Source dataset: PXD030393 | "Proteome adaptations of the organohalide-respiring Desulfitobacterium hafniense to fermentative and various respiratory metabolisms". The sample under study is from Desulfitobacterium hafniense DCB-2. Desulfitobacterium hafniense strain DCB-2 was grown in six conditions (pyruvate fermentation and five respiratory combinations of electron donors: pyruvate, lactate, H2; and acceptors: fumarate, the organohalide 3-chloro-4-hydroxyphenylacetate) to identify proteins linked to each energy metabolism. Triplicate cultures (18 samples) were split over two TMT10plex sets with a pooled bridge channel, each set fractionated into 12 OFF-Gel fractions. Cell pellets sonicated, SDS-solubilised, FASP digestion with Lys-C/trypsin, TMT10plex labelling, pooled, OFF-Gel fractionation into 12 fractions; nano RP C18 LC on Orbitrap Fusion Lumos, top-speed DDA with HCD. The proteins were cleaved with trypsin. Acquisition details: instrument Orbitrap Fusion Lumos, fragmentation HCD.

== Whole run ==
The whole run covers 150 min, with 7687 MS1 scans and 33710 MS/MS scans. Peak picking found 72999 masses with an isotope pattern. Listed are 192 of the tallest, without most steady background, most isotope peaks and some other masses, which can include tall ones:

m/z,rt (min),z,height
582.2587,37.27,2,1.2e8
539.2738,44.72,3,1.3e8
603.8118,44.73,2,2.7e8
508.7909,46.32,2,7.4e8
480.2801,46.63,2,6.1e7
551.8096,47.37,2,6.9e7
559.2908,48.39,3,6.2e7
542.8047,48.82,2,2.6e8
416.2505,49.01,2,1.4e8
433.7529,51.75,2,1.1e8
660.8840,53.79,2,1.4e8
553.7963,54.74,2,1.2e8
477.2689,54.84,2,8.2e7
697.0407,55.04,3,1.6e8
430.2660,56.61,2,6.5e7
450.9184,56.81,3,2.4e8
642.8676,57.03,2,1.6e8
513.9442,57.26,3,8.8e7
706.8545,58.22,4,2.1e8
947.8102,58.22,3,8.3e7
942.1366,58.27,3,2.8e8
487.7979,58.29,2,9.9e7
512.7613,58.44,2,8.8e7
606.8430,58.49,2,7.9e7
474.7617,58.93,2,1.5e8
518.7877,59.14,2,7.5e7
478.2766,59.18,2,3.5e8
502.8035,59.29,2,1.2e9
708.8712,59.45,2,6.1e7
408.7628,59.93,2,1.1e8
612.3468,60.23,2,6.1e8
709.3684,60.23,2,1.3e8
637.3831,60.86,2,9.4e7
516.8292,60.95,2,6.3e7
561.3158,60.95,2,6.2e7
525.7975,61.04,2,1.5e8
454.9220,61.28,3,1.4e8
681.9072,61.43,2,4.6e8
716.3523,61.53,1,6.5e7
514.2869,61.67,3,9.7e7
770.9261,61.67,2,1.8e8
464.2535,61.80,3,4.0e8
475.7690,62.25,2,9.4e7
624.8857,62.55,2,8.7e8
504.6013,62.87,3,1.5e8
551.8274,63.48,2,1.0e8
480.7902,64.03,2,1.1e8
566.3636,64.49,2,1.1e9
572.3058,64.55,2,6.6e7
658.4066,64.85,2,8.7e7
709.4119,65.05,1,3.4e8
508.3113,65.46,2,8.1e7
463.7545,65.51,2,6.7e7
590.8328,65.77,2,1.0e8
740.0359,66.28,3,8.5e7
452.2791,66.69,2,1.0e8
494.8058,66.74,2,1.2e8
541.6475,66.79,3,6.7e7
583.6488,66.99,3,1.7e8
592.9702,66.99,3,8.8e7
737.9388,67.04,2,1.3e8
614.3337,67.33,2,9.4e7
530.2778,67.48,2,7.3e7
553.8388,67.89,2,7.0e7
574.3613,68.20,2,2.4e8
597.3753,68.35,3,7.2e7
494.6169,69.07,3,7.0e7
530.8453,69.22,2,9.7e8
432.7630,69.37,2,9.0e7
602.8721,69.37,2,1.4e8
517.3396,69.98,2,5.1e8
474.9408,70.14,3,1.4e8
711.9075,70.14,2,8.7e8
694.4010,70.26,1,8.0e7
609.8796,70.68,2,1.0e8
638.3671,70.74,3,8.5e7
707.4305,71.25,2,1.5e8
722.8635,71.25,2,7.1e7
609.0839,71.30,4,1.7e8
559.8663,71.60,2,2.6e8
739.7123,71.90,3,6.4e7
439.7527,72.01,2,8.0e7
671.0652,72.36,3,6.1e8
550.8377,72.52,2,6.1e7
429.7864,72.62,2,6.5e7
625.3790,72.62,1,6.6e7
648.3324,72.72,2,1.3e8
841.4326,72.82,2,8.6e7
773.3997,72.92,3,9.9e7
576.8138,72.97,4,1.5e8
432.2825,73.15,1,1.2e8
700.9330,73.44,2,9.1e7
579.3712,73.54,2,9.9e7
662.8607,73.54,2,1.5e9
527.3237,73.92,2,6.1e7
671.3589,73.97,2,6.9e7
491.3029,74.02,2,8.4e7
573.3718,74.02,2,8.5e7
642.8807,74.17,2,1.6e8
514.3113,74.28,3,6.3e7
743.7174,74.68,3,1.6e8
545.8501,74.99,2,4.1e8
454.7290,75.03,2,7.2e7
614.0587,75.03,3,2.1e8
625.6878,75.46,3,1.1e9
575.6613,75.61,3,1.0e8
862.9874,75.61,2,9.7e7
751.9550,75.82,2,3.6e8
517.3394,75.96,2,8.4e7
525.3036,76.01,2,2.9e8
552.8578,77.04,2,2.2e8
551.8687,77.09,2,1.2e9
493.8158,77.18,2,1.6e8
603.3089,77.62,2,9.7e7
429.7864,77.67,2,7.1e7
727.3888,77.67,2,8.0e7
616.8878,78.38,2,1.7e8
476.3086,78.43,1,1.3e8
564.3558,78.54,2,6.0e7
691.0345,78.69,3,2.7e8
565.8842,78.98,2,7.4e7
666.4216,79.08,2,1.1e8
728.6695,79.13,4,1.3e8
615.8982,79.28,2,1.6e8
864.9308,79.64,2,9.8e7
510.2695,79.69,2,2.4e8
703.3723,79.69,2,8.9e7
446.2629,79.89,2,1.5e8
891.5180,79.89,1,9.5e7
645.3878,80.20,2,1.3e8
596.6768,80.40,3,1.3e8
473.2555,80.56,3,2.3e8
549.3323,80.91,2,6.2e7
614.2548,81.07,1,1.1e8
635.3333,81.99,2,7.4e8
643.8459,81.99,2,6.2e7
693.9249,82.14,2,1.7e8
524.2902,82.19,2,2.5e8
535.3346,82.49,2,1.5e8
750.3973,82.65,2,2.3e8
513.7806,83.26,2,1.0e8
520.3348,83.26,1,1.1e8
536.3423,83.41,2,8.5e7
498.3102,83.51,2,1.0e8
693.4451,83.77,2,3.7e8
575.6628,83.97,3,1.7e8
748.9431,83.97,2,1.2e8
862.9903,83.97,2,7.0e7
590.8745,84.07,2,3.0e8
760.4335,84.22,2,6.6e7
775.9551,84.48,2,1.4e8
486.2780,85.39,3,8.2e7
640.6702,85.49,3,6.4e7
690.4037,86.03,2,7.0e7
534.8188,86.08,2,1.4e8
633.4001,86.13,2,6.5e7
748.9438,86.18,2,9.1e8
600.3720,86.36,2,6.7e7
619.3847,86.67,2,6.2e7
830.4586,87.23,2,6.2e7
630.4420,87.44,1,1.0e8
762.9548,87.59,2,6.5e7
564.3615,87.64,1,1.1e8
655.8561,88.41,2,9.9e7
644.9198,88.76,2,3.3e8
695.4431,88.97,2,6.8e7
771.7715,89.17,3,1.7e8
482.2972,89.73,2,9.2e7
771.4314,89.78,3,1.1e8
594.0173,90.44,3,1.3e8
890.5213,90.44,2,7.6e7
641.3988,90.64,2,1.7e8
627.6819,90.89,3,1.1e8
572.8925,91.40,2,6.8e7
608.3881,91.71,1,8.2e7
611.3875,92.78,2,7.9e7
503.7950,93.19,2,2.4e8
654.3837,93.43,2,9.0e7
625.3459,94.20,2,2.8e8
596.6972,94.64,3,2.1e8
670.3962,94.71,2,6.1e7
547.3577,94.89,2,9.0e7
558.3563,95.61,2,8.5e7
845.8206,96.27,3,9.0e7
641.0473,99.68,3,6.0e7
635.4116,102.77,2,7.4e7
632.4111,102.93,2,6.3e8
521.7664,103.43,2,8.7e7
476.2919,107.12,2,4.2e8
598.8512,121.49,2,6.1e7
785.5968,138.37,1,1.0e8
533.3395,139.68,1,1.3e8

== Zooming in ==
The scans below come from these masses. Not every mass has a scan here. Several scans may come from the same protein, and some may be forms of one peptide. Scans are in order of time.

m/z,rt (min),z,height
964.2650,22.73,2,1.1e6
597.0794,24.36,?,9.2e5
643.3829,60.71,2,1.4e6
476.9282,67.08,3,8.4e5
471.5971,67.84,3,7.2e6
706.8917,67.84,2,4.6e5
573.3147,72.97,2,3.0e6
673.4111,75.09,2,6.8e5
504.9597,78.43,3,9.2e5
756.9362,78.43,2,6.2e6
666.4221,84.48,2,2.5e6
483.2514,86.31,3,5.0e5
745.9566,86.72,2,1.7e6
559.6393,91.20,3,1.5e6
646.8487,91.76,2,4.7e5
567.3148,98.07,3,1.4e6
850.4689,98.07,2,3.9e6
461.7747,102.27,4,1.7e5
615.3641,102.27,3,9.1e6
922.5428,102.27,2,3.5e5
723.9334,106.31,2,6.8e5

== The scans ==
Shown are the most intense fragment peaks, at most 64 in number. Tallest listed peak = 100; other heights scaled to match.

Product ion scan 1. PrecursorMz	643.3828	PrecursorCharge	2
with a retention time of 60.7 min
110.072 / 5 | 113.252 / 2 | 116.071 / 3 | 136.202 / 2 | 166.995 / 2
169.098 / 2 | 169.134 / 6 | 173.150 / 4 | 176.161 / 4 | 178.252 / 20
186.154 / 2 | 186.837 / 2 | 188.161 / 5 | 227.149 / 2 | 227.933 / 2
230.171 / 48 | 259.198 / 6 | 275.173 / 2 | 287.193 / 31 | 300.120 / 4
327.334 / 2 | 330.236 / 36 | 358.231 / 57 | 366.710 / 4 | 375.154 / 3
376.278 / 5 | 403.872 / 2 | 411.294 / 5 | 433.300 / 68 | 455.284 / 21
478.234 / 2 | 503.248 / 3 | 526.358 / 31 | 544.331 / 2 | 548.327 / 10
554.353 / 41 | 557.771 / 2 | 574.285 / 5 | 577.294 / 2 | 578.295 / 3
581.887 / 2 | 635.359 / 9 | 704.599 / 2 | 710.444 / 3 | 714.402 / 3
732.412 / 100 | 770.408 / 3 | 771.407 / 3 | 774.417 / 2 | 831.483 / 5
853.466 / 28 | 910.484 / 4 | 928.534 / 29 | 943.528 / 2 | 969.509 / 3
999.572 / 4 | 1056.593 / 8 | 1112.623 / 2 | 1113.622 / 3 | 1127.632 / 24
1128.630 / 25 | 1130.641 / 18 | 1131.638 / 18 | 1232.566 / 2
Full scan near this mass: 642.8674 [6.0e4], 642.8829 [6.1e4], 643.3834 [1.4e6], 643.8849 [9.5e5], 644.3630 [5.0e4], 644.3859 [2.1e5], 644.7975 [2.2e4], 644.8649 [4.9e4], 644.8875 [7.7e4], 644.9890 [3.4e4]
Marked peaks:
ion	m/z
y1	376.278
y2	433.300
y3	548.327
y4	635.359
y5	732.412
y5++	366.710
y6	831.483
y7	928.534
y8	999.572
b1	287.193
b2	358.231
b3	455.284
b4	554.353
b7	853.466
b8	910.484
y5-H2O	714.402
a1	259.198
a2	330.236
a4	526.358
int AP	169.098
int PSD	300.120
tag ion	230.171
Top hit: (tmt)-GAPVPSDGK(tmt)
ID confidence: near certain, 99%
Source protein: Uncharacterized protein (Dhaf_3035, B8FZZ7)

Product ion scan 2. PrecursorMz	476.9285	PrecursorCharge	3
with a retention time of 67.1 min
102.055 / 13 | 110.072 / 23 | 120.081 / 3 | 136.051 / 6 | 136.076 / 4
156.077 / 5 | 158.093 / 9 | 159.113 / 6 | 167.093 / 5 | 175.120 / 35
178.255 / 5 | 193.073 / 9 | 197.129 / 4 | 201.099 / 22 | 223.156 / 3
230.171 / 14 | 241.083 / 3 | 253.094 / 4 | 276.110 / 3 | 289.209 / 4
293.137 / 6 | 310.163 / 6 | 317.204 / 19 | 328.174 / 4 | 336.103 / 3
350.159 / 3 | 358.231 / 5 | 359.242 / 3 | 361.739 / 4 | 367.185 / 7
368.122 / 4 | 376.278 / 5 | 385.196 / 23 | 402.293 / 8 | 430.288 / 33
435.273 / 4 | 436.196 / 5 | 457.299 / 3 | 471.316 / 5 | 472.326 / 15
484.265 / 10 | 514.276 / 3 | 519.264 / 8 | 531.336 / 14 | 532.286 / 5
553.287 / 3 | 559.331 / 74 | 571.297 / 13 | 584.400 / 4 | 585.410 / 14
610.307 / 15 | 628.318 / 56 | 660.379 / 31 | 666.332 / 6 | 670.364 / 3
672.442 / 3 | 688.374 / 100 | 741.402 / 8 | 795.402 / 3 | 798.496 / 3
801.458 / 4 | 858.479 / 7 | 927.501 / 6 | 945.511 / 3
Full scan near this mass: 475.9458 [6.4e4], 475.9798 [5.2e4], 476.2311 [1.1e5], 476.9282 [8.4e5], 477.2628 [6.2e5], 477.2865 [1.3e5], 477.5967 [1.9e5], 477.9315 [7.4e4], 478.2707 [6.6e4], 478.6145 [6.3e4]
Marked peaks:
ion	m/z
y1	175.120
y2	328.174
y3	385.196
y4	484.265
y5	571.297
y6	628.318
y7	741.402
b1	317.204
b2	430.288
b3	559.331
b4	688.374
b5	801.458
b6	858.479
b7	945.511
y1-NH3	158.093
y2-H2O	310.163
y2-NH3++	156.077
y3-H2O	367.185
y5-H2O	553.287
y6-H2O	610.307
b4-H2O	670.364
b7-H2O	927.501
a1	289.209
a2	402.293
a3	531.336
a4	660.379
imm(E)	102.055
imm(H)	110.072
tag ion	230.171
Top hit: (tmt)-SLEEIGSVGH(ox)R
ID confidence: very likely, 90%
Source protein: Acetate kinase (ackA, B8FRT2)

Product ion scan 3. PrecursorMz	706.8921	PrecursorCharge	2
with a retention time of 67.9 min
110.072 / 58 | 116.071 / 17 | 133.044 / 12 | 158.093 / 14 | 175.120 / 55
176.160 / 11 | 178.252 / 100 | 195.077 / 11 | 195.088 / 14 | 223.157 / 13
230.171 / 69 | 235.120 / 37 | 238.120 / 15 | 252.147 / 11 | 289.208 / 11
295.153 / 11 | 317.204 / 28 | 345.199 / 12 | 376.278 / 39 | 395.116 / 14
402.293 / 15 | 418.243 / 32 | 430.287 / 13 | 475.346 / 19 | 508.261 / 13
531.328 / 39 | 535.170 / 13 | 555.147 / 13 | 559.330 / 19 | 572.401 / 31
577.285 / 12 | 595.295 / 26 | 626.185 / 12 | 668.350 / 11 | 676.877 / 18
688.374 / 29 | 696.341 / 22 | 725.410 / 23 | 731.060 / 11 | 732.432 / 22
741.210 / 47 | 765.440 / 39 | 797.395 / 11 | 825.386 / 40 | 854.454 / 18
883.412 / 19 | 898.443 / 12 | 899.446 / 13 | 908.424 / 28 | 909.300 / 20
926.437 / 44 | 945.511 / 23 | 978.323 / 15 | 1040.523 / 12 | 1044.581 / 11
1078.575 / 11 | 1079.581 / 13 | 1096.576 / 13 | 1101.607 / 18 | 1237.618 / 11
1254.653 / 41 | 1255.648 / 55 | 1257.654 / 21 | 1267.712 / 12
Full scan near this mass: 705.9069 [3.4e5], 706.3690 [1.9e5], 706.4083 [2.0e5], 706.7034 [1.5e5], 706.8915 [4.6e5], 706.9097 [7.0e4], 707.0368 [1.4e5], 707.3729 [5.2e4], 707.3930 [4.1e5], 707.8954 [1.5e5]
Against scan 2, the neutral mass is about 15.99 Da lighter. Recurring here: that scan's b1, b2, b3, b4, b7 and y1. Shifted by that mass: scan 2's y7 to 725.410.
Marked peaks:
ion	m/z
y1	175.120
y7	725.410
y8	854.454
y10	1096.576
b1	317.204
b2	430.287
b3	559.330
b4	688.374
b7	945.511
b8	1044.581
b9	1101.607
y1-NH3	158.093
y2-NH3	295.153
y6-NH3	595.295
y10-H2O	1078.575
a1	289.208
a2	402.293
a3	531.328
imm(H)	110.072
tag ion	230.171
y10-H2O isotope	1079.581
Top hit: (tmt)-SLEEIGSVGHR
ID confidence: near certain, 99%
Source protein: Acetate kinase (ackA, B8FRT2)

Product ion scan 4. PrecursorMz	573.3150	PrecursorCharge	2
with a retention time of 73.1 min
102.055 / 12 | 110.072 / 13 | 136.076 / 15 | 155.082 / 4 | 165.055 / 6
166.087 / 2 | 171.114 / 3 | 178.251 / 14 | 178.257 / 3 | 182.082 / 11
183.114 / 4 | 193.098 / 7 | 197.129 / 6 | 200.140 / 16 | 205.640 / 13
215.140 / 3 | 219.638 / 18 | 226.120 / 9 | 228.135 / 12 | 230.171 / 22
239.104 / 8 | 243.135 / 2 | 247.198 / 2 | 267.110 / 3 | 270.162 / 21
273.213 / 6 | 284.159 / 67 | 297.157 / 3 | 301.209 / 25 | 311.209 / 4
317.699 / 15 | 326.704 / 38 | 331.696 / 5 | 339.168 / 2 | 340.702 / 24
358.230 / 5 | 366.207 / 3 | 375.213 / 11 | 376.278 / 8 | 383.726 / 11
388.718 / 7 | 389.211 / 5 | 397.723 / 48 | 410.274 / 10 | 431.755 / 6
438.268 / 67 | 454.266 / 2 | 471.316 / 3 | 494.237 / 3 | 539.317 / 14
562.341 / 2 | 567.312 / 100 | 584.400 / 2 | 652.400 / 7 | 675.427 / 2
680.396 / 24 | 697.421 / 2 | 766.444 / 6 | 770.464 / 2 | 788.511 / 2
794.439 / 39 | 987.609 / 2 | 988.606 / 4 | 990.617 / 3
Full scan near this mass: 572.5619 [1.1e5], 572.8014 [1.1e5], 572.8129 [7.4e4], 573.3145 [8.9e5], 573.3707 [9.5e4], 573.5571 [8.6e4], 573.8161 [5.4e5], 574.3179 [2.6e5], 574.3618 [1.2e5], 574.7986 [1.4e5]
Marked peaks:
ion	m/z
y1	182.082
y2	239.104
b1	301.209
b2	438.268
b3	567.312
b4	680.396
b4++	340.702
b5	794.439
b5++	397.723
b6++	454.266
b4-H2O++	331.696
b5-H2O++	388.718
b5-NH3++	389.211
a1	273.213
a2	410.274
a3	539.317
a4	652.400
a5	766.444
int IG	171.114
int IN-CO	200.140
int EI-CO	215.140
int IN	228.135
int EI	243.135
int HE	267.110
int HEIN	494.237
imm(E)	102.055
imm(H)	110.072
imm(Y)	136.076
tag ion	230.171
Top hit: (tmt)-AHEINIGY
ID confidence: near certain, 99%
Source protein: Radical SAM domain protein (Dhaf_4178, B8FTU4)

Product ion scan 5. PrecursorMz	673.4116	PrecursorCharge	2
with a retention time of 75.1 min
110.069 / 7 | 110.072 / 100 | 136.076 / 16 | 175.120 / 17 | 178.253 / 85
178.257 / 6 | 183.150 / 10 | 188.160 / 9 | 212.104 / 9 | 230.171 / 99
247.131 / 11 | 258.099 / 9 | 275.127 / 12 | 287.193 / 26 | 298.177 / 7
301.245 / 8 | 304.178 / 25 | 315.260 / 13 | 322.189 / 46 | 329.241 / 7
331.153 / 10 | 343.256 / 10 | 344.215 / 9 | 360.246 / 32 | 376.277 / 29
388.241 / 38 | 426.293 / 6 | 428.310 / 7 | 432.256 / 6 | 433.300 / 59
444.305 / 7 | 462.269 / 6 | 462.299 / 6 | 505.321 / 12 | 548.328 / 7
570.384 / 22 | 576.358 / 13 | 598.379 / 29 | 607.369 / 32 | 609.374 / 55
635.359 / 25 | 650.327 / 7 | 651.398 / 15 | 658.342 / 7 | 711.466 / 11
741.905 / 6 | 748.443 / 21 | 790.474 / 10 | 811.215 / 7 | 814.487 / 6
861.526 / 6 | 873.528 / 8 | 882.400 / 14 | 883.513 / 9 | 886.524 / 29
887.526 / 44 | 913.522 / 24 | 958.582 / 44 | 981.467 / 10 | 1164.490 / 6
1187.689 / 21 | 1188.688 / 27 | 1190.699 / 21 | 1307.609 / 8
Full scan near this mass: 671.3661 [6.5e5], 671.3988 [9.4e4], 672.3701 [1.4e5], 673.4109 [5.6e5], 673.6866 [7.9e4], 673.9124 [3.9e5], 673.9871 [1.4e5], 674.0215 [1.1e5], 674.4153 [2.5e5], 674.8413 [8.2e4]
Marked peaks:
ion	m/z
y1	376.277
y2	433.300
y3	548.328
y4	635.359
y5	748.443
y6	861.526
y7	958.582
b1	287.193
b2	388.241
b4	598.379
b5	711.466
b7	913.522
a2	360.246
a4	570.384
tag ion	230.171
Top hit: (tmt)-GTPILSDGK(tmt)
ID confidence: near certain, 99%
Source protein: Uncharacterized protein (Dhaf_3035, B8FZZ7)

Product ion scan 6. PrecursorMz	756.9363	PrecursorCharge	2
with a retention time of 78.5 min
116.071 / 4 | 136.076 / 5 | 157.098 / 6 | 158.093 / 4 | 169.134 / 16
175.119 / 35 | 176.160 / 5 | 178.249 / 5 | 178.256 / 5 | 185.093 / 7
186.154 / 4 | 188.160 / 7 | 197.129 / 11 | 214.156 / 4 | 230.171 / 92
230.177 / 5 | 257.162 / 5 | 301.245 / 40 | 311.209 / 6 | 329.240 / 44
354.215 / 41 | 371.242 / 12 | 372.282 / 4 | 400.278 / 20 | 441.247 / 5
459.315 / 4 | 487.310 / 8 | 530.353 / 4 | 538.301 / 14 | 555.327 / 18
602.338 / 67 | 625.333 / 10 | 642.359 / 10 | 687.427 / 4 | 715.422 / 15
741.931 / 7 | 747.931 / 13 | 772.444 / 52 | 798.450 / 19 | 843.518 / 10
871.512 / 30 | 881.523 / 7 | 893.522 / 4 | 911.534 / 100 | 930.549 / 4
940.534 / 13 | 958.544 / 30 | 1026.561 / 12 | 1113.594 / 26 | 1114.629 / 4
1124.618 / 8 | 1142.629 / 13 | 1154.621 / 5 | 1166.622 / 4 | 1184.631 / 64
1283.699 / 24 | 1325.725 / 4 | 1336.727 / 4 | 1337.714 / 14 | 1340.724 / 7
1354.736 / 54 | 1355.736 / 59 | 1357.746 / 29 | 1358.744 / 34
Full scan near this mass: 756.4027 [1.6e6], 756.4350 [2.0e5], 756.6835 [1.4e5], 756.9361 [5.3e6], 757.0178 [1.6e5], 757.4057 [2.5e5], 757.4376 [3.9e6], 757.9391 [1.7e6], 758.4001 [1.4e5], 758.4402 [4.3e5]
Marked peaks:
ion	m/z
y1	175.119
y3	371.242
y5	555.327
y6	642.359
y8	798.450
y9	911.534
y10	1026.561
y11	1113.594
y12	1184.631
b1	329.240
b2	400.278
b3	487.310
b4	602.338
b5	715.422
b6	772.444
b7	871.512
b8	958.544
b10	1142.629
y1-NH3	158.093
y2-NH3	257.162
y3-NH3	354.215
y4-NH3	441.247
y5-NH3	538.301
y6-NH3	625.333
y9-H2O	893.522
y12-H2O	1166.622
b8-H2O	940.534
b10-H2O	1124.618
a1	301.245
a2	372.282
a3	459.315
a5	687.427
a7	843.518
a8	930.549
a10	1114.629
p-H2O++	747.931
int GV	157.098
int PV-CO	169.134
int SP	185.093
int PV	197.129
tag ion	230.171
Top hit: (tmt)-VASDLGVSPSPVR
ID confidence: near certain, 99%
Source protein: Transcriptional regulator, GntR family (Dhaf_2044, B8FRU3)

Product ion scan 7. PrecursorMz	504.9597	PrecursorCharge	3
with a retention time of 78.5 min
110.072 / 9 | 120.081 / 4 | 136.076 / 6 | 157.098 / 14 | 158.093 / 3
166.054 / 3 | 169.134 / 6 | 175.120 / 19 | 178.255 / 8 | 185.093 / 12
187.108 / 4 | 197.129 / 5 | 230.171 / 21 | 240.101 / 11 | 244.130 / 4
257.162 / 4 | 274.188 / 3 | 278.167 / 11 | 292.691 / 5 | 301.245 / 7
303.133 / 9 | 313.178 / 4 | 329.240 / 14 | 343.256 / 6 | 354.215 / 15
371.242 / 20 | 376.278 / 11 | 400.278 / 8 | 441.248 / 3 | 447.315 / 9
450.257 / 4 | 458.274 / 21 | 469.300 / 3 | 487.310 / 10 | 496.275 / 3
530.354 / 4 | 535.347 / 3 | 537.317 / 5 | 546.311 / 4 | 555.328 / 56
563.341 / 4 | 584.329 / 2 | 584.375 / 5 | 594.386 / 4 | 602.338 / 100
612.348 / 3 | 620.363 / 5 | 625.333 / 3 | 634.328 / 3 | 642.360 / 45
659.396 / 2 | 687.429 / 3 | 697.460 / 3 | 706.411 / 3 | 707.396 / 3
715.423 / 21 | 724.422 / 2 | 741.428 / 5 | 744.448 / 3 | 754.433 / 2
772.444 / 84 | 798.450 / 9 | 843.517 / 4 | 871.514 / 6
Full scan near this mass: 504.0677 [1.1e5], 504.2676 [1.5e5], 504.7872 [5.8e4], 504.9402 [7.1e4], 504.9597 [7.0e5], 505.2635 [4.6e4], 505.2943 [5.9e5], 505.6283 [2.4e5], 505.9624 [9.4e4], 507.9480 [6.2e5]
Same neutral mass as scan 6, at another charge and at about the same time. Recurring here: scan 6's b5, b6, b7, y1, y3, y5, y6 and y8.
Marked peaks:
ion	m/z
y1	175.120
y2	274.188
y3	371.242
y4	458.274
y5	555.328
y5++	278.167
y6	642.360
y7	741.428
y8	798.450
b1	329.240
b2	400.278
b3	487.310
b4	602.338
b5	715.423
b6	772.444
b7	871.514
y1-NH3	158.093
y2-NH3	257.162
y3-NH3	354.215
y4-NH3	441.248
y5-H2O	537.317
y6-NH3	625.333
b3-H2O	469.300
b4-H2O	584.329
b6-H2O	754.433
a1	301.245
a5	687.429
a6	744.448
a7	843.517
int GV	157.098
int PV-CO	169.134
int SP	185.093
int VS	187.108
int PV	197.129
int GVS	244.130
tag ion	230.171
Top hit: (tmt)-VASDLGVSPSPVR
ID confidence: near certain, 99%
Source protein: Transcriptional regulator, GntR family (Dhaf_2044, B8FRU3)

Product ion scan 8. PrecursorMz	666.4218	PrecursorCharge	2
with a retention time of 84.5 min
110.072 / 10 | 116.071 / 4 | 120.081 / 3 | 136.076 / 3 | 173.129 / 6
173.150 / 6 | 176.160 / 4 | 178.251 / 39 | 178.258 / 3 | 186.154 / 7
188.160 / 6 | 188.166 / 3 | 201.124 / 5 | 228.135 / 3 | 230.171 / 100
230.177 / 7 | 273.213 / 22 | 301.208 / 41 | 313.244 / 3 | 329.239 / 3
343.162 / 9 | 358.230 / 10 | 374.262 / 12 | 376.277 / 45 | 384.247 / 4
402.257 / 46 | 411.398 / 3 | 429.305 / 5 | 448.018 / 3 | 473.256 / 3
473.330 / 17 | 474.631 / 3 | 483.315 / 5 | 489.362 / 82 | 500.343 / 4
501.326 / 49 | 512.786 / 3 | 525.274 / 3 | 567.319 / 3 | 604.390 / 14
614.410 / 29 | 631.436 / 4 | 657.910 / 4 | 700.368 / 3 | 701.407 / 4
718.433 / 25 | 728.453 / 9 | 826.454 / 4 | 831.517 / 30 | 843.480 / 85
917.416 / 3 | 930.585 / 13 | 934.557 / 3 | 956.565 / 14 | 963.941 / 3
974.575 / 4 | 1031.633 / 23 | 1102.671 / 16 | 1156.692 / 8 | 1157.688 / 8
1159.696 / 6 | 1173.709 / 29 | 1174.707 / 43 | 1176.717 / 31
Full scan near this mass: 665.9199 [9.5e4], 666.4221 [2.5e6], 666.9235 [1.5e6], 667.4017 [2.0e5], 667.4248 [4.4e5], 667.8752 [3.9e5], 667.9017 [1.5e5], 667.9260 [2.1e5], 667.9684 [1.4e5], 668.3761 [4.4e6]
Marked peaks:
ion	m/z
y1	376.277
y2	489.362
y3	604.390
y4	718.433
y5	831.517
y6	930.585
y7	1031.633
b1	301.208
b2	402.257
b3	501.326
b4	614.410
b5	728.453
b6	843.480
b7	956.565
y4-NH3	701.407
b2-H2O	384.247
b3-H2O	483.315
b6-NH3	826.454
a1	273.213
a2	374.262
a3	473.330
p-NH3++	657.910
int TV-CO	173.129
int TV	201.124
int LN	228.135
int LND	343.162
tag ion	230.171
Top hit: (tmt)-ATVLNDIK(tmt)
ID confidence: near certain, 99%
Source protein: Radical SAM domain protein (Dhaf_4178, B8FTU4)

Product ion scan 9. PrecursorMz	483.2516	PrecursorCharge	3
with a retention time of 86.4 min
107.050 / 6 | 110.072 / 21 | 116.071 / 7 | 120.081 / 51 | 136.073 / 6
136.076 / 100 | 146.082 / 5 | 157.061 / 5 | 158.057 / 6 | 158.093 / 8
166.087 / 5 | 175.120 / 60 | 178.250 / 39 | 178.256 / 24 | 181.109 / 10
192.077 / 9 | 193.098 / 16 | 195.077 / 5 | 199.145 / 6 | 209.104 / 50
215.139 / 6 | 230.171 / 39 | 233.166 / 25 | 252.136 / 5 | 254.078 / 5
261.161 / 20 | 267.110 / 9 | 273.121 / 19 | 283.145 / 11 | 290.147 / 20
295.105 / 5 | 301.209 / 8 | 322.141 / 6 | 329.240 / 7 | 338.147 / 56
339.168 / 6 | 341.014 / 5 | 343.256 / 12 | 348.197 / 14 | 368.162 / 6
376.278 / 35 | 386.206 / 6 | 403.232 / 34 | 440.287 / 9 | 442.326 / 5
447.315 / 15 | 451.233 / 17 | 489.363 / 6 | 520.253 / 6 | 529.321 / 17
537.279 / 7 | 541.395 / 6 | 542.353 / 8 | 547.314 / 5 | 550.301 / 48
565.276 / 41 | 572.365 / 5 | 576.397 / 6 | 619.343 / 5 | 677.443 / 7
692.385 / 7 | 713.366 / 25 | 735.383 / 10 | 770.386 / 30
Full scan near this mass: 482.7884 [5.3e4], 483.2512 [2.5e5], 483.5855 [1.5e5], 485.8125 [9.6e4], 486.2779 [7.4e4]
Marked peaks:
ion	m/z
y1	175.120
y2	290.147
y3	403.232
y4	550.301
y5	713.366
y6	770.386
b2	209.104
b3	338.147
b4	451.233
b5	565.276
b5++	283.145
b7	735.383
y1-NH3	158.093
y2-NH3	273.121
y3-NH3	386.206
a2	181.109
a5	537.279
int FI-CO	233.166
int FI	261.161
int HE	267.110
int GYF	368.162
imm(H)	110.072
imm(F)	120.081
imm(Y)	136.076
Top hit: AHEINIGYFIDR
ID confidence: near certain, 99%
Source protein: Radical SAM domain protein (Dhaf_4178, B8FTU4)

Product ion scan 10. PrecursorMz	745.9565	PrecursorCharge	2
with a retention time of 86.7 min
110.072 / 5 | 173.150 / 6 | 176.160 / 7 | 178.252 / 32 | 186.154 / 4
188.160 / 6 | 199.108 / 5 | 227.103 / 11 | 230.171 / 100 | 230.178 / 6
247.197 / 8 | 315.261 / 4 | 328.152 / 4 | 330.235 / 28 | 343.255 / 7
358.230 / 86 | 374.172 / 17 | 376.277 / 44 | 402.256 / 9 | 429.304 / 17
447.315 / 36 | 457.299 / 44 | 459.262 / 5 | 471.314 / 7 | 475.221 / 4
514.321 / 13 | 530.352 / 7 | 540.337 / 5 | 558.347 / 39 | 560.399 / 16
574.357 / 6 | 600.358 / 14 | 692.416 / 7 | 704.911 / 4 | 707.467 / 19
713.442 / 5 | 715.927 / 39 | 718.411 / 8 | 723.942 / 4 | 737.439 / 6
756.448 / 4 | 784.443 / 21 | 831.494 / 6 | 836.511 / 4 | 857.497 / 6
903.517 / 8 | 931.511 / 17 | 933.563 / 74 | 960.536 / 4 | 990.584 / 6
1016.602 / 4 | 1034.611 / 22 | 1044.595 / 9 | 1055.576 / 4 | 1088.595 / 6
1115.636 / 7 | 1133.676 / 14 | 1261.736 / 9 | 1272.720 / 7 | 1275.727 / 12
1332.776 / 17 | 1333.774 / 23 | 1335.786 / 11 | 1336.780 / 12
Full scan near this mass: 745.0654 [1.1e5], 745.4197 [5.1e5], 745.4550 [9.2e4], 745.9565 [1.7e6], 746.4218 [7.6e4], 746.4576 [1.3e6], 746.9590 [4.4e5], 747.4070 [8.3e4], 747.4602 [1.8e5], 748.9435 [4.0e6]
Marked peaks:
ion	m/z
y1	376.277
y2	447.315
y3	560.399
y4	707.467
y5	836.511
y6	933.563
y7	1034.611
y8	1133.676
b1	358.230
b2	457.299
b3	558.347
b5	784.443
b6	931.511
b7	1044.595
b8	1115.636
y7-H2O	1016.602
b3-H2O	540.337
a1	330.235
a2	429.304
a3	530.352
a5	756.448
a6	903.517
p-NH3++	737.439
int TP	199.108
int PE	227.103
int TPE	328.152
int PEF	374.172
int TPEF	475.221
tag ion	230.171
Top hit: (tmt)-QVTPEFIAK(tmt)
ID confidence: near certain, 99%
Source protein: Transcriptional regulator, GntR family (Dhaf_2044, B8FRU3)

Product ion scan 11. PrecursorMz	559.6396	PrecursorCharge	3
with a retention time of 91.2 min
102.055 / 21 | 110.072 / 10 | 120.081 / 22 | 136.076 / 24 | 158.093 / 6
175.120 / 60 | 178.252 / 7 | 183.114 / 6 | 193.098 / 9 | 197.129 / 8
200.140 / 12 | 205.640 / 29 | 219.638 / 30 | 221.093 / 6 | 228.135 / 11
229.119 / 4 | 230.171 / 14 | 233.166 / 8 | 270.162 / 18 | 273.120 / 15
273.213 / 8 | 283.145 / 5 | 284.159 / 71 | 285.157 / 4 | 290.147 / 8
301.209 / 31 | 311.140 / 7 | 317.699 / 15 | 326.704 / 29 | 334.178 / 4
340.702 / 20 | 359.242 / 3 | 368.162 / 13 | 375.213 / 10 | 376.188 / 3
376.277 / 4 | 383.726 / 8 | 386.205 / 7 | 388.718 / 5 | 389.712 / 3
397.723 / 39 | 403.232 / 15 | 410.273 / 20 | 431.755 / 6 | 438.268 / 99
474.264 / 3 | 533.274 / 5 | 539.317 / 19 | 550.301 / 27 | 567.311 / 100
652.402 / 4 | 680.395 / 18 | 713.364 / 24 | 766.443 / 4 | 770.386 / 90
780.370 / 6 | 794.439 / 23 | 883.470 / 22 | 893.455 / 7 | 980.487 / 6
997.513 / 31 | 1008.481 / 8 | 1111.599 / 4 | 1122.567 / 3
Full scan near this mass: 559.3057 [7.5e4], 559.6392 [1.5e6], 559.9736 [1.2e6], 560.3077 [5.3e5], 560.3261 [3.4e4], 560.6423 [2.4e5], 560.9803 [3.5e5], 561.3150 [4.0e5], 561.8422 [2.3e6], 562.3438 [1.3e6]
Against scan 9, the neutral mass is about 229.16 Da heavier. Recurring here: scan 9's y1, y2, y3, y4, y5 and y6. Shifted by that mass, divided by the ion's charge: that scan's b2 to 438.268, b3 to 567.311, b4 to 680.395, b5 to 794.439, b5++ to 397.723.
Marked peaks:
ion	m/z
y1	175.120
y2	290.147
y3	403.232
y4	550.301
y5	713.364
y6	770.386
y7	883.470
y8	997.513
b1	301.209
b2	438.268
b2++	219.638
b3	567.311
b3++	284.159
b4	680.395
b4++	340.702
b5	794.439
b5++	397.723
y1-NH3	158.093
y2-NH3	273.120
y3-NH3	386.205
y4-NH3	533.274
y8-NH3	980.487
b5-H2O++	388.718
b7-NH3++	474.264
a1	273.213
a2	410.273
a3	539.317
a4	652.402
a5	766.443
int GY-CO	193.098
int IN-CO	200.140
int GY	221.093
int IN	228.135
int ID	229.119
int YF-CO	283.145
int NIG	285.157
int YF	311.140
int IGY	334.178
int GYF	368.162
int FID	376.188
imm(E)	102.055
imm(H)	110.072
imm(F)	120.081
imm(Y)	136.076
tag ion	230.171
Top hit: (tmt)-AHEINIGYFIDR
ID confidence: near certain, 99%
Source protein: Radical SAM domain protein (Dhaf_4178, B8FTU4)

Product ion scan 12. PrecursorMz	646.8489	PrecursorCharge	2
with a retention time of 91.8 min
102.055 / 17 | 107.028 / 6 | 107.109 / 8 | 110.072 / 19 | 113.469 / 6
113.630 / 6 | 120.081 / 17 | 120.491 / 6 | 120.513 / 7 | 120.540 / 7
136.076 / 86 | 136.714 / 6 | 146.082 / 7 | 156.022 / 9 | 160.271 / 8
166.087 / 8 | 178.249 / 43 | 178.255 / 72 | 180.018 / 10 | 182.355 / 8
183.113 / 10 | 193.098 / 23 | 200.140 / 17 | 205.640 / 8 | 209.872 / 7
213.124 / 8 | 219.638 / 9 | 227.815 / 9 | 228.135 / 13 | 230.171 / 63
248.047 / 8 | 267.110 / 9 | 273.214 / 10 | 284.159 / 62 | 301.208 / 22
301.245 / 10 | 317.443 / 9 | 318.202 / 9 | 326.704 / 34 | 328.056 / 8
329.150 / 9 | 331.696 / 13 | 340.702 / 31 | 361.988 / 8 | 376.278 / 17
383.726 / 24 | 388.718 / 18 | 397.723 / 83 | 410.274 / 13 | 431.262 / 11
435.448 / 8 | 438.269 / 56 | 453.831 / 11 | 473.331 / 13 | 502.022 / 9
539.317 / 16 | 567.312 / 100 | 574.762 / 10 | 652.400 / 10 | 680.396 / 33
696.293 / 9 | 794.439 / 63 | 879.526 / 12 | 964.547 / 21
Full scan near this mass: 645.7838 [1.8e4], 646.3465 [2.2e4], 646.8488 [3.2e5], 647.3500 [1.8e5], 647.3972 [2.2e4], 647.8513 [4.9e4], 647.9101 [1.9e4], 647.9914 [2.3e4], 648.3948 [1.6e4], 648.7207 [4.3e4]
Relative to scan 4, this peptide measures about 147.07 Da heavier. The peaks in common include scan 4's b1, b2, b3, b4, b4++, b5 and b5++. Moved by the same mass: that scan's y1 to 329.150 (y2 here).
Marked peaks:
ion	m/z
y1	166.087
y2	329.150
b1	301.208
b2	438.269
b3	567.312
b4	680.396
b4++	340.702
b5	794.439
b5++	397.723
b7	964.547
b4-H2O++	331.696
b5-H2O++	388.718
a1	273.214
a2	410.274
a3	539.317
a4	652.400
int IN-CO	200.140
int IN	228.135
int HE	267.110
imm(E)	102.055
imm(H)	110.072
imm(F)	120.081
imm(Y)	136.076
tag ion	230.171
Top hit: (tmt)-AHEINIGYF
ID confidence: near certain, 99%
Source protein: Radical SAM domain protein (Dhaf_4178, B8FTU4)

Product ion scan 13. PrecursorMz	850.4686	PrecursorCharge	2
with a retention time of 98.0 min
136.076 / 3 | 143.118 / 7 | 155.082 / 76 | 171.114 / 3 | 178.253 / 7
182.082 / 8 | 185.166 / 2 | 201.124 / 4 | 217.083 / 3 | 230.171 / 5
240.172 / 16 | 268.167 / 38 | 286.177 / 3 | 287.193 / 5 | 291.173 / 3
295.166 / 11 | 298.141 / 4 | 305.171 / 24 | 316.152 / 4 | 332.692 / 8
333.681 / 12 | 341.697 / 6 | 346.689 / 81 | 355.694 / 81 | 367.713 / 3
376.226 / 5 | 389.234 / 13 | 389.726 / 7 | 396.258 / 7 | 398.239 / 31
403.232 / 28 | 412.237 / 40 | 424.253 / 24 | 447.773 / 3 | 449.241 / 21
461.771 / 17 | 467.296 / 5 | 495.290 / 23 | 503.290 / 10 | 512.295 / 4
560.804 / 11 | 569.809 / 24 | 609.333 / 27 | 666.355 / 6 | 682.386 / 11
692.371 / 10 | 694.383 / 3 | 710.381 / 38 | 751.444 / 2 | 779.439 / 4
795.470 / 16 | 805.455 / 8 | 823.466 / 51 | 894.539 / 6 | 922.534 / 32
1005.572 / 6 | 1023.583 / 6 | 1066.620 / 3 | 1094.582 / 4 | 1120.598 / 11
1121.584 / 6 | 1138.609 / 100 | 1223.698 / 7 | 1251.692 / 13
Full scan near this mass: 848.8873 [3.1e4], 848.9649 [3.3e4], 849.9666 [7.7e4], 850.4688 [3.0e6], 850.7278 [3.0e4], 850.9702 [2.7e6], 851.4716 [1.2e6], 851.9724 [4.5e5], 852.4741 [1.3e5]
Marked peaks:
ion	m/z
y1	182.082
y2	295.166
y4	449.241
b1	287.193
b2	424.253
b3	495.290
b4	609.333
b5	710.381
b6	823.466
b7	922.534
b7++	461.771
b8	1023.583
b8++	512.295
b9	1138.609
b9++	569.809
b10	1251.692
b5-H2O	692.371
b6-H2O	805.455
b8-H2O	1005.572
b8-H2O++	503.290
b9-H2O	1120.598
b9-NH3	1121.584
b9-H2O++	560.804
b12-H2O++	694.383
a2	396.258
a3	467.296
a5	682.386
a6	795.470
a7	894.539
a10	1223.698
int GI-CO	143.118
int PG	155.082
int GI	171.114
int VT	201.124
int TD	217.083
int LPG	268.167
int VTD-H2O	298.141
int VTD	316.152
imm(Y)	136.076
tag ion	230.171
Top hit: (tmt)-GHANTLVTDLPGIY
ID confidence: near certain, 99%
Source protein: Ferrous iron transport protein B (Dhaf_0292, B8G0U1)

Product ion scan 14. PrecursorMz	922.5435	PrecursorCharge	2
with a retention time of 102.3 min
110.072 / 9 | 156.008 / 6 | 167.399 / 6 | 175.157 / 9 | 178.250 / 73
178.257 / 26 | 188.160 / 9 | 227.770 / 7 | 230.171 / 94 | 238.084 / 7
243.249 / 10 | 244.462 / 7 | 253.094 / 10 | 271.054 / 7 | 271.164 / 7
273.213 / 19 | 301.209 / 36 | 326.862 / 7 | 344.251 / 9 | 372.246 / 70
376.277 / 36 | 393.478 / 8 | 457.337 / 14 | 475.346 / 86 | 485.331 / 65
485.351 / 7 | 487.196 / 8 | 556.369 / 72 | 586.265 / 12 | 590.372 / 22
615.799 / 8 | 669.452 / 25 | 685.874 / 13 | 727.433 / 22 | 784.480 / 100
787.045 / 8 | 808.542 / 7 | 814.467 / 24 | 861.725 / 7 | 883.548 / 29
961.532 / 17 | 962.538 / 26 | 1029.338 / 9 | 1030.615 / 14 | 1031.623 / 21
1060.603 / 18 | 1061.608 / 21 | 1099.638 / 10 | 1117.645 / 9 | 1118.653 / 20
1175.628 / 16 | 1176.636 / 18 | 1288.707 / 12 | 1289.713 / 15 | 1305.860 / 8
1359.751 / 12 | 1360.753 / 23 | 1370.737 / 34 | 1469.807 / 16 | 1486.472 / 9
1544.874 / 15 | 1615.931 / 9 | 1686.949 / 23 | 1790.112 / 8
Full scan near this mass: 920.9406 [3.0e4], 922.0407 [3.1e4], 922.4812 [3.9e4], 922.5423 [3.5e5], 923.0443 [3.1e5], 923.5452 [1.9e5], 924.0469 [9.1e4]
Marked peaks:
ion	m/z
y1	376.277
y2	475.346
y3	590.372
y4	727.433
y5	814.467
y6	961.532
y7	1060.603
y8	1175.628
y9	1288.707
y10	1359.751
b1	301.209
b2	372.246
b3	485.331
b4	556.369
b5	669.452
b6	784.480
b7	883.548
b8	1030.615
b9	1117.645
b9-H2O	1099.638
a1	273.213
a2	344.251
a3	457.337
int HD	253.094
int FSHD	487.196
imm(H)	110.072
tag ion	230.171
y7 isotope	1061.608
y8 isotope	1176.636
y9 isotope	1289.713
Top hit: (tmt)-AALALDVFSHDVK(tmt)
ID confidence: near certain, 99%
Source protein: Acetate kinase (ackA, B8FRT2)

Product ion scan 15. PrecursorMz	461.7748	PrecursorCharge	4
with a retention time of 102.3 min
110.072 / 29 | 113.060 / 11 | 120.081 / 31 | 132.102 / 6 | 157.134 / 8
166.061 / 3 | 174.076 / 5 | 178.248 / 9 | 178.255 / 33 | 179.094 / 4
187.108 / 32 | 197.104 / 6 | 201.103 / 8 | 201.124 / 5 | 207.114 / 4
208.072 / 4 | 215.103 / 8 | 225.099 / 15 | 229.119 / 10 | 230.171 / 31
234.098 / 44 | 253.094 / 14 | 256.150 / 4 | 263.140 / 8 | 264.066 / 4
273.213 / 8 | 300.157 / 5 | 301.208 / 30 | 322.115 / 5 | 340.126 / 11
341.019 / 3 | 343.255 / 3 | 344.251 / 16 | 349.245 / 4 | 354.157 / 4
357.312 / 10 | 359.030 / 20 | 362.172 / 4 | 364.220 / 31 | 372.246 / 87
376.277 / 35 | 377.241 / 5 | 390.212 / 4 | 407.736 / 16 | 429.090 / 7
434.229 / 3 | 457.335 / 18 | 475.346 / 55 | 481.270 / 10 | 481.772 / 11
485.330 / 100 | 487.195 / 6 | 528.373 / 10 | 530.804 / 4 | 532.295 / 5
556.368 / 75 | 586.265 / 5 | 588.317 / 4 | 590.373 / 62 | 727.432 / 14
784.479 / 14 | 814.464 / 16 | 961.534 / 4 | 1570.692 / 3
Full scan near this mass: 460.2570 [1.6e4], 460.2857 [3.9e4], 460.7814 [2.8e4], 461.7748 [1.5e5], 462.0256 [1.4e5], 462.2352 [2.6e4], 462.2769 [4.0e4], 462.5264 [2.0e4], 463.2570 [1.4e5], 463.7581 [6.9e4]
Same neutral mass as scan 14, in a different charge state and at about the same time. Recurring here: that scan's b4, b6, y1, y2, y3, y4, y5 and y6.
Marked peaks:
ion	m/z
y1	376.277
y2	475.346
y3	590.373
y4	727.432
y4++	364.220
y5	814.464
y5++	407.736
y6	961.534
y6++	481.270
y7++	530.804
y8++	588.317
b1	301.208
b2	372.246
b3	485.330
b4	556.368
b6	784.479
a1	273.213
a2	344.251
a3	457.335
a4	528.373
int DV-CO	187.108
int SH-CO	197.104
int LD-CO	201.124
int DV	215.103
int SH	225.099
int LD	229.119
int HD	253.094
int ALD	300.157
int SHD-H2O	322.115
int SHD	340.126
int DVF	362.172
int FSHD	487.195
imm(H)	110.072
imm(F)	120.081
tag ion	230.171
y6++ isotope	481.772
Top hit: (tmt)-AALALDVFSHDVK(tmt)
ID confidence: near certain, 99%
Source protein: Acetate kinase (ackA, B8FRT2)

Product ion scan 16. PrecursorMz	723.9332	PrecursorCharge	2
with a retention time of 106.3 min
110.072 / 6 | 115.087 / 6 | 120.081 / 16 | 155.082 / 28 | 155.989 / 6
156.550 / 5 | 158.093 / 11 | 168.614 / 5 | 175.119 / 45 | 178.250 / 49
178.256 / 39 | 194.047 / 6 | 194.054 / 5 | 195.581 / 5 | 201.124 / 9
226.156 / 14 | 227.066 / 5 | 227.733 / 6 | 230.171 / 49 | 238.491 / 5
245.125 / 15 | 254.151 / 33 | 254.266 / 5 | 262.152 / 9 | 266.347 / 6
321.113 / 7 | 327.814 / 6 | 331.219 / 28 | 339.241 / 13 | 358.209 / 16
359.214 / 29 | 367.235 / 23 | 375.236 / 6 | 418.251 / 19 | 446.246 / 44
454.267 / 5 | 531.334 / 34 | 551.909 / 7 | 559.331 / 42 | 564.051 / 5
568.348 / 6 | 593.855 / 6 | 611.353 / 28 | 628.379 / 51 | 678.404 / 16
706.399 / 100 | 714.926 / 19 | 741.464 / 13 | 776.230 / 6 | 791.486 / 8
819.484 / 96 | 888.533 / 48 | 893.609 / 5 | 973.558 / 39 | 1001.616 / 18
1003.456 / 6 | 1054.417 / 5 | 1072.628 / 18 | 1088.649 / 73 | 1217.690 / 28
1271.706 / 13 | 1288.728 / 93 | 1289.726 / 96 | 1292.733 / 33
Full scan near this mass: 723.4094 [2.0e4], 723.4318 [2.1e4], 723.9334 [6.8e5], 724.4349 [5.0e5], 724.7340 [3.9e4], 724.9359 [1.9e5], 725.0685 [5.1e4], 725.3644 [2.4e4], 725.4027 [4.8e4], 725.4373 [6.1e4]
Marked peaks:
ion	m/z
y1	175.119
y2	262.152
y3	375.236
y6	628.379
y7	741.464
y8	888.533
y9	1001.616
y10	1088.649
b1	359.214
b2	446.246
b3	559.331
b4	706.399
b5	819.484
b7	973.558
b8	1072.628
y1-NH3	158.093
y2-NH3	245.125
y3-NH3	358.209
y6-NH3	611.353
a1	331.219
a2	418.251
a4	678.404
a5	791.486
p-H2O++	714.926
int PG	155.082
int SI	201.124
int PGV	254.151
int LPGV	367.235
int PGVLS	454.267
imm(F)	120.081
tag ion	230.171
Top hit: (tmt)-ESIFLPGVLSR
ID confidence: near certain, 99%
Source protein: inorganic diphosphatase (Dhaf_1515, B8FP42)

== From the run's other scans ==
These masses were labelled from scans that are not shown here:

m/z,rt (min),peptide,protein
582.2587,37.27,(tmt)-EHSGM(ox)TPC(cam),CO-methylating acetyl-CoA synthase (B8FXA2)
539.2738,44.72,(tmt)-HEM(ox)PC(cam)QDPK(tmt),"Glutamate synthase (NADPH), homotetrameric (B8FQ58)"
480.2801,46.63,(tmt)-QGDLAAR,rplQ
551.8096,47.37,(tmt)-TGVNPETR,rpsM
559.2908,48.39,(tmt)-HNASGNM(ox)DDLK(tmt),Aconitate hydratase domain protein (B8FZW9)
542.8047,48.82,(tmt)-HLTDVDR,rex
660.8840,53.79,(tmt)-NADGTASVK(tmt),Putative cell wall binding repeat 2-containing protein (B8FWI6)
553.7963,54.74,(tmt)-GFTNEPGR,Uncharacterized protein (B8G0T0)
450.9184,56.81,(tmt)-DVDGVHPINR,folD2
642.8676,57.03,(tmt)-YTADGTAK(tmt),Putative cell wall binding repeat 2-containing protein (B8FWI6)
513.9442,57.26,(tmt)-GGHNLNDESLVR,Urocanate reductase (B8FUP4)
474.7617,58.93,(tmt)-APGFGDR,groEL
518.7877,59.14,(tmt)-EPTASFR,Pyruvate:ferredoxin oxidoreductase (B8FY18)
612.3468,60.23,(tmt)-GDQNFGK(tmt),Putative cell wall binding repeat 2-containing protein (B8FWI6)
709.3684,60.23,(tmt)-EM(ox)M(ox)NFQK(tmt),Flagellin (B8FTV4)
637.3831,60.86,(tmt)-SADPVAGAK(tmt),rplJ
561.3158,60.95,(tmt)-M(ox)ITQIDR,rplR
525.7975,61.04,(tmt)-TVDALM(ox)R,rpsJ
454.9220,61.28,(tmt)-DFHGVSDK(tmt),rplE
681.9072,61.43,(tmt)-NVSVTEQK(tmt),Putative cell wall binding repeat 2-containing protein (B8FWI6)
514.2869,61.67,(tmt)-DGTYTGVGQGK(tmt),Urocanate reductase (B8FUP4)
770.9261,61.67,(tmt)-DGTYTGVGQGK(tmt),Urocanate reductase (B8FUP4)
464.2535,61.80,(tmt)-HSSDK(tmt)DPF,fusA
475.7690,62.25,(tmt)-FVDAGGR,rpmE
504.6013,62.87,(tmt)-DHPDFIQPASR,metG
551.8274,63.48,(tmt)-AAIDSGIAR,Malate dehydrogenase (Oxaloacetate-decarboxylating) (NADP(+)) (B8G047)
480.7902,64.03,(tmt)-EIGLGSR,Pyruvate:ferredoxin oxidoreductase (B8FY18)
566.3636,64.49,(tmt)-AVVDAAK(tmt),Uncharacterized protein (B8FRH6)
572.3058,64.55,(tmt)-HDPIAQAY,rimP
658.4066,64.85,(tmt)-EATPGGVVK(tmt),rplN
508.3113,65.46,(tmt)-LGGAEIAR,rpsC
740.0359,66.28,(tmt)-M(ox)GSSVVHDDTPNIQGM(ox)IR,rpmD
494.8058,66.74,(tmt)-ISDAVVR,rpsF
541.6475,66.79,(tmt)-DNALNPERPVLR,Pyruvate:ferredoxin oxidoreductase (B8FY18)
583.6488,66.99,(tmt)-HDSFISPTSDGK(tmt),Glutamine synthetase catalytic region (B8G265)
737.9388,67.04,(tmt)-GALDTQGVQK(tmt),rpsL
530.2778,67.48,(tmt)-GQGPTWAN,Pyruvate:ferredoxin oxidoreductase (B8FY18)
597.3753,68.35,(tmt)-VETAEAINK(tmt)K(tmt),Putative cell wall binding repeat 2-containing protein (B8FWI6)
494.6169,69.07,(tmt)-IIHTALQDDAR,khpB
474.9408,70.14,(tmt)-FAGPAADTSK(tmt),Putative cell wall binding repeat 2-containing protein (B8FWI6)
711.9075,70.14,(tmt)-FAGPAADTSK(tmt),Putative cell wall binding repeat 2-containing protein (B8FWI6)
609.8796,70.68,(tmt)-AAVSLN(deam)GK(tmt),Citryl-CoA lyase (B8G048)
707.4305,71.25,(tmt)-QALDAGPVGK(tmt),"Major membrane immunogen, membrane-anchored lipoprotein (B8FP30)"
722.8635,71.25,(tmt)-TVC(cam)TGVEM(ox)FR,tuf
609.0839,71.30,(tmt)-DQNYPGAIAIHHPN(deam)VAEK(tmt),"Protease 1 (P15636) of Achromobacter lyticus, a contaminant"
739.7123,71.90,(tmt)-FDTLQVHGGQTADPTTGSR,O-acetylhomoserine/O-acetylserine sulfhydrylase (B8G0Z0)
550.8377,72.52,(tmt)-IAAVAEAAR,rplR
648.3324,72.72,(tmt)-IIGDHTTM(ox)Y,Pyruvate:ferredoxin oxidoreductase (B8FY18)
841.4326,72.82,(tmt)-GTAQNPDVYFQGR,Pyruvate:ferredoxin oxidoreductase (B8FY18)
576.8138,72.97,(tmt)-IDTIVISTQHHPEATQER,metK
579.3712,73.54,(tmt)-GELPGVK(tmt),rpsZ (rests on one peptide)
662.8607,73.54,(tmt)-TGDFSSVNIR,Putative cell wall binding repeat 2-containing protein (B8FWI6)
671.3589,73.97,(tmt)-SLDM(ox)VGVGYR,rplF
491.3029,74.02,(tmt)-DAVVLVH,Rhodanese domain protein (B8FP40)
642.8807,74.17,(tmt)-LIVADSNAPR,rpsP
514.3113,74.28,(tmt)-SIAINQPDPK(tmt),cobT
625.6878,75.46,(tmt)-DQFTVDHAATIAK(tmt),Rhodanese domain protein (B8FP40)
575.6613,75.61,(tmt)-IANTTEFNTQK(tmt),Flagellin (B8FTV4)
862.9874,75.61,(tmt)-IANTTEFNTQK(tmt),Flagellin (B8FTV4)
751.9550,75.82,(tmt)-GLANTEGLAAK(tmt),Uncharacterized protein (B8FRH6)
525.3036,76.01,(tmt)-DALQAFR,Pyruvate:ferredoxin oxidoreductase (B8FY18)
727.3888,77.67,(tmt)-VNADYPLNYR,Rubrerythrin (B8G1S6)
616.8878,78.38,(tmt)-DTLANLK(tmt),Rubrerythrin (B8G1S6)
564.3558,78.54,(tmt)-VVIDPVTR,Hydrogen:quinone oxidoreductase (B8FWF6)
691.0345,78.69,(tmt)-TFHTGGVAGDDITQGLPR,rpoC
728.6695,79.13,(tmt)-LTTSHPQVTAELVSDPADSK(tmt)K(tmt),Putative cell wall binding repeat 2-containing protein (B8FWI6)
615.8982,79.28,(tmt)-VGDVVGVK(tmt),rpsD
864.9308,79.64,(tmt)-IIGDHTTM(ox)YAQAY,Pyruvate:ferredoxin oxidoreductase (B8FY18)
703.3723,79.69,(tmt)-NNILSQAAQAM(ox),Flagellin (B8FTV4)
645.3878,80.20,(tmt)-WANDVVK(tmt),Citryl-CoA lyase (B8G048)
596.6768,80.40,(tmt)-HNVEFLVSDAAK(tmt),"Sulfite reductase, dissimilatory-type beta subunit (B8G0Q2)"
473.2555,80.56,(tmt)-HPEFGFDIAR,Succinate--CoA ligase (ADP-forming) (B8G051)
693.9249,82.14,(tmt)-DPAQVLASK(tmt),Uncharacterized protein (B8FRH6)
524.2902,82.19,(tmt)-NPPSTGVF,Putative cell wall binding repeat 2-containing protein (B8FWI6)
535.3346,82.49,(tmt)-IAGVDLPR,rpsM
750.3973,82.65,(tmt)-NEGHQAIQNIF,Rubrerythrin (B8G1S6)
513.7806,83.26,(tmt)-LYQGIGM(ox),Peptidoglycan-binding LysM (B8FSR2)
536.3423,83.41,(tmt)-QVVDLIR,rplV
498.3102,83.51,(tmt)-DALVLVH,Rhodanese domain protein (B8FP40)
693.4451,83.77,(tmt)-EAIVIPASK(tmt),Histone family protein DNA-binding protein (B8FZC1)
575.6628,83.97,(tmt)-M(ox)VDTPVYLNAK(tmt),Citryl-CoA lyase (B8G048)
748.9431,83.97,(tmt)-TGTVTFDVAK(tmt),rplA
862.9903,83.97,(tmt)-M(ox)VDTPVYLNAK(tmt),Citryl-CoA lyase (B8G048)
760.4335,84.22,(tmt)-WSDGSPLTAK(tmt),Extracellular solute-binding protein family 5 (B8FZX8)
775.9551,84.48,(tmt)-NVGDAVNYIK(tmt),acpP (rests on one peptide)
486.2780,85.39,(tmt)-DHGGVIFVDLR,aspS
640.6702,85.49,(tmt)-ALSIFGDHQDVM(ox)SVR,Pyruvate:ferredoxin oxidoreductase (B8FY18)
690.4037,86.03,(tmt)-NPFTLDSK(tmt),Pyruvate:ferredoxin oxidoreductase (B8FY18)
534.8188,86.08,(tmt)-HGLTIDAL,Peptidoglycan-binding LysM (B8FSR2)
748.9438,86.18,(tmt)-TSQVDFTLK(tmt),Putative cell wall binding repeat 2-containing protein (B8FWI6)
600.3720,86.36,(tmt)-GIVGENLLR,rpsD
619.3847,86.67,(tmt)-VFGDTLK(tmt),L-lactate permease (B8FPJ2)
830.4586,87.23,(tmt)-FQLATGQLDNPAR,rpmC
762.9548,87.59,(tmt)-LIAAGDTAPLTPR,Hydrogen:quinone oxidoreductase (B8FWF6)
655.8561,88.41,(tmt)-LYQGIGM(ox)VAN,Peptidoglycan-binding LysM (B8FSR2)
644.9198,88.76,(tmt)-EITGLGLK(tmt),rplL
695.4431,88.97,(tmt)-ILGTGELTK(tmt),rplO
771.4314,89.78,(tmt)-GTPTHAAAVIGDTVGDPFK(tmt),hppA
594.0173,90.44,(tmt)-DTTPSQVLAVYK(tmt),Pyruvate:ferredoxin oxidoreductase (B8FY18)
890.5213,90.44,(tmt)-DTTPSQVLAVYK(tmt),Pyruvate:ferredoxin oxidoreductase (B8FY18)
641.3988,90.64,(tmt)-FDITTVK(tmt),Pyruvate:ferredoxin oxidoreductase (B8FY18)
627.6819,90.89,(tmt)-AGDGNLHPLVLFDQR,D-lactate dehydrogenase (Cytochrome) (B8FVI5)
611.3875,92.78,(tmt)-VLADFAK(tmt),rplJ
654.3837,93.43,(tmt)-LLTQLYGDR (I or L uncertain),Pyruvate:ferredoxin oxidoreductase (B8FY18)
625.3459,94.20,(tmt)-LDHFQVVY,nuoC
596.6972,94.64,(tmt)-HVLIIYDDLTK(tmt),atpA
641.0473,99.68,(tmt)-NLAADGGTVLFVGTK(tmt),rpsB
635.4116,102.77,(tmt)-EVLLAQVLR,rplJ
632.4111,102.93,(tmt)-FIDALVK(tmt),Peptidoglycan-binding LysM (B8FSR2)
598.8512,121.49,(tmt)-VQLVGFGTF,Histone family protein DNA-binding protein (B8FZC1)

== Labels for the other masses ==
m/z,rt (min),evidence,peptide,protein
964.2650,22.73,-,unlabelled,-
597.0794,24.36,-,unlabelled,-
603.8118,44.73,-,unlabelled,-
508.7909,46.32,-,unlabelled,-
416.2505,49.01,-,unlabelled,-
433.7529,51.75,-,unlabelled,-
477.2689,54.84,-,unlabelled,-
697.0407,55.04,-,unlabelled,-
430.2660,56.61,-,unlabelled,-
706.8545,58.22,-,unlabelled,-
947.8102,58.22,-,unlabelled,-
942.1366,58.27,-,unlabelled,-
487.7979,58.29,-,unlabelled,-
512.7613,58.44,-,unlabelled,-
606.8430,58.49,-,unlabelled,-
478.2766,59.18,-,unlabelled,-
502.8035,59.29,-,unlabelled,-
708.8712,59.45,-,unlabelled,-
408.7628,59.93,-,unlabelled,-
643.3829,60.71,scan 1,(tmt)-GAPVPSDGK(tmt),Uncharacterized protein (B8FZZ7)
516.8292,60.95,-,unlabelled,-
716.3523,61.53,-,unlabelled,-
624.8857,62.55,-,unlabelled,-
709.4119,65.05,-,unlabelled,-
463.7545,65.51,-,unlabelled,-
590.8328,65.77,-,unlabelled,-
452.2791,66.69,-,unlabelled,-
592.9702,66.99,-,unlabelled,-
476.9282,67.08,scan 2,(tmt)-SLEEIGSVGH(ox)R,ackA
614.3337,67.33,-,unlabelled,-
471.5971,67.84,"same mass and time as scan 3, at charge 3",(tmt)-SLEEIGSVGHR,ackA
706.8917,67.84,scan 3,(tmt)-SLEEIGSVGHR,ackA
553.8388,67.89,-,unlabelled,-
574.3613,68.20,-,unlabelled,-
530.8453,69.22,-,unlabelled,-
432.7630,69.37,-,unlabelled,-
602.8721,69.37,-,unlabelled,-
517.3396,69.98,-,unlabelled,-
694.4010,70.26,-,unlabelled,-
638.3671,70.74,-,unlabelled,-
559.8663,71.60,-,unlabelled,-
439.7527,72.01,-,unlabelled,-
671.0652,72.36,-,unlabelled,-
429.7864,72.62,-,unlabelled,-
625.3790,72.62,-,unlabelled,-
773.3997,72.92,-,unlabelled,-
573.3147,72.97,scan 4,(tmt)-AHEINIGY,Radical SAM domain protein (B8FTU4)
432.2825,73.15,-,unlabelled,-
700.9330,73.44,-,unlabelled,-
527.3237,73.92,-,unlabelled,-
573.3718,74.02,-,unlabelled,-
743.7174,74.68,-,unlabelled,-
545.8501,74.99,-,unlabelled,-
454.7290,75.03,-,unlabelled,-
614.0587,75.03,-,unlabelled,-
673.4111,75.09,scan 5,(tmt)-GTPILSDGK(tmt),Uncharacterized protein (B8FZZ7)
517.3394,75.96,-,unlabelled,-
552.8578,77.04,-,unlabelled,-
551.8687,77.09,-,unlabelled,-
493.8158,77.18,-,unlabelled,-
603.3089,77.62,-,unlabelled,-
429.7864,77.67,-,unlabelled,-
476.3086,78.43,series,"likely a PEG-type polymer or detergent, in a series with steps of C2H4O",-
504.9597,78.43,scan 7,(tmt)-VASDLGVSPSPVR,"Transcriptional regulator, GntR family (B8FRU3)"
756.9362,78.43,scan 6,(tmt)-VASDLGVSPSPVR,"Transcriptional regulator, GntR family (B8FRU3)"
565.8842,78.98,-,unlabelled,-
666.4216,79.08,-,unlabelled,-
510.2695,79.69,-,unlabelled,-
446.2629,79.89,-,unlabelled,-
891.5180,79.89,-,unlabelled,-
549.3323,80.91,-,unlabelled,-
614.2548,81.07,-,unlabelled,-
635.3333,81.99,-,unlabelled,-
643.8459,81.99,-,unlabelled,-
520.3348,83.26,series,"likely a PEG-type polymer or detergent, in a series with steps of C2H4O",-
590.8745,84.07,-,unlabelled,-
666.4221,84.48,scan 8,(tmt)-ATVLNDIK(tmt),Radical SAM domain protein (B8FTU4)
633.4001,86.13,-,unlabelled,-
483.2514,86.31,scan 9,AHEINIGYFIDR,Radical SAM domain protein (B8FTU4)
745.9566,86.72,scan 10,(tmt)-QVTPEFIAK(tmt),"Transcriptional regulator, GntR family (B8FRU3)"
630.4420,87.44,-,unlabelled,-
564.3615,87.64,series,"likely a PEG-type polymer or detergent, in a series with steps of C2H4O",-
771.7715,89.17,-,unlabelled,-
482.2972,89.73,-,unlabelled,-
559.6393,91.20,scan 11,(tmt)-AHEINIGYFIDR,Radical SAM domain protein (B8FTU4)
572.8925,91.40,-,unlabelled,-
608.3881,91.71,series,"likely a PEG-type polymer or detergent, in a series with steps of C2H4O",-
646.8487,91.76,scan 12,(tmt)-AHEINIGYF,Radical SAM domain protein (B8FTU4)
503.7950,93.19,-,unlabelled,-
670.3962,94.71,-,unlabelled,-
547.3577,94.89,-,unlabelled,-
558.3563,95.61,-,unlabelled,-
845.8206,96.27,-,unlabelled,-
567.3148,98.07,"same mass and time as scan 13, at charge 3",(tmt)-GHANTLVTDLPGIY,Ferrous iron transport protein B (B8G0U1)
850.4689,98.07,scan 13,(tmt)-GHANTLVTDLPGIY,Ferrous iron transport protein B (B8G0U1)
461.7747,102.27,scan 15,(tmt)-AALALDVFSHDVK(tmt),ackA
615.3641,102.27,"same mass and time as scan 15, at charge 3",(tmt)-AALALDVFSHDVK(tmt),ackA
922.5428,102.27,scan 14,(tmt)-AALALDVFSHDVK(tmt),ackA
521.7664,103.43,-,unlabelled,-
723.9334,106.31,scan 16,(tmt)-ESIFLPGVLSR,inorganic diphosphatase (B8FP42)
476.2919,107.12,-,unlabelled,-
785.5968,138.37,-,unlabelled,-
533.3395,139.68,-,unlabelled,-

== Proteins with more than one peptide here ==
- Scans 1 and 5: 2 peptides of Uncharacterized protein (Dhaf_3035, B8FZZ7). These scans cover residues 157-165 and 382-390 of its 676 residues.
- Scans 2, 3, 14 and 15: 2 peptides of Acetate kinase (ackA, B8FRT2). These scans cover residues 81-91 and 298-310 of its 399 residues.
- Scans 4, 8, 9, 11 and 12: 4 peptides of Radical SAM domain protein (Dhaf_4178, B8FTU4). These scans cover residues 56-67 and 224-231 of its 440 residues.
- Scans 6, 7 and 10: 2 peptides of Transcriptional regulator, GntR family (Dhaf_2044, B8FRU3). These scans cover residues 41-53 and 104-112 of its 221 residues.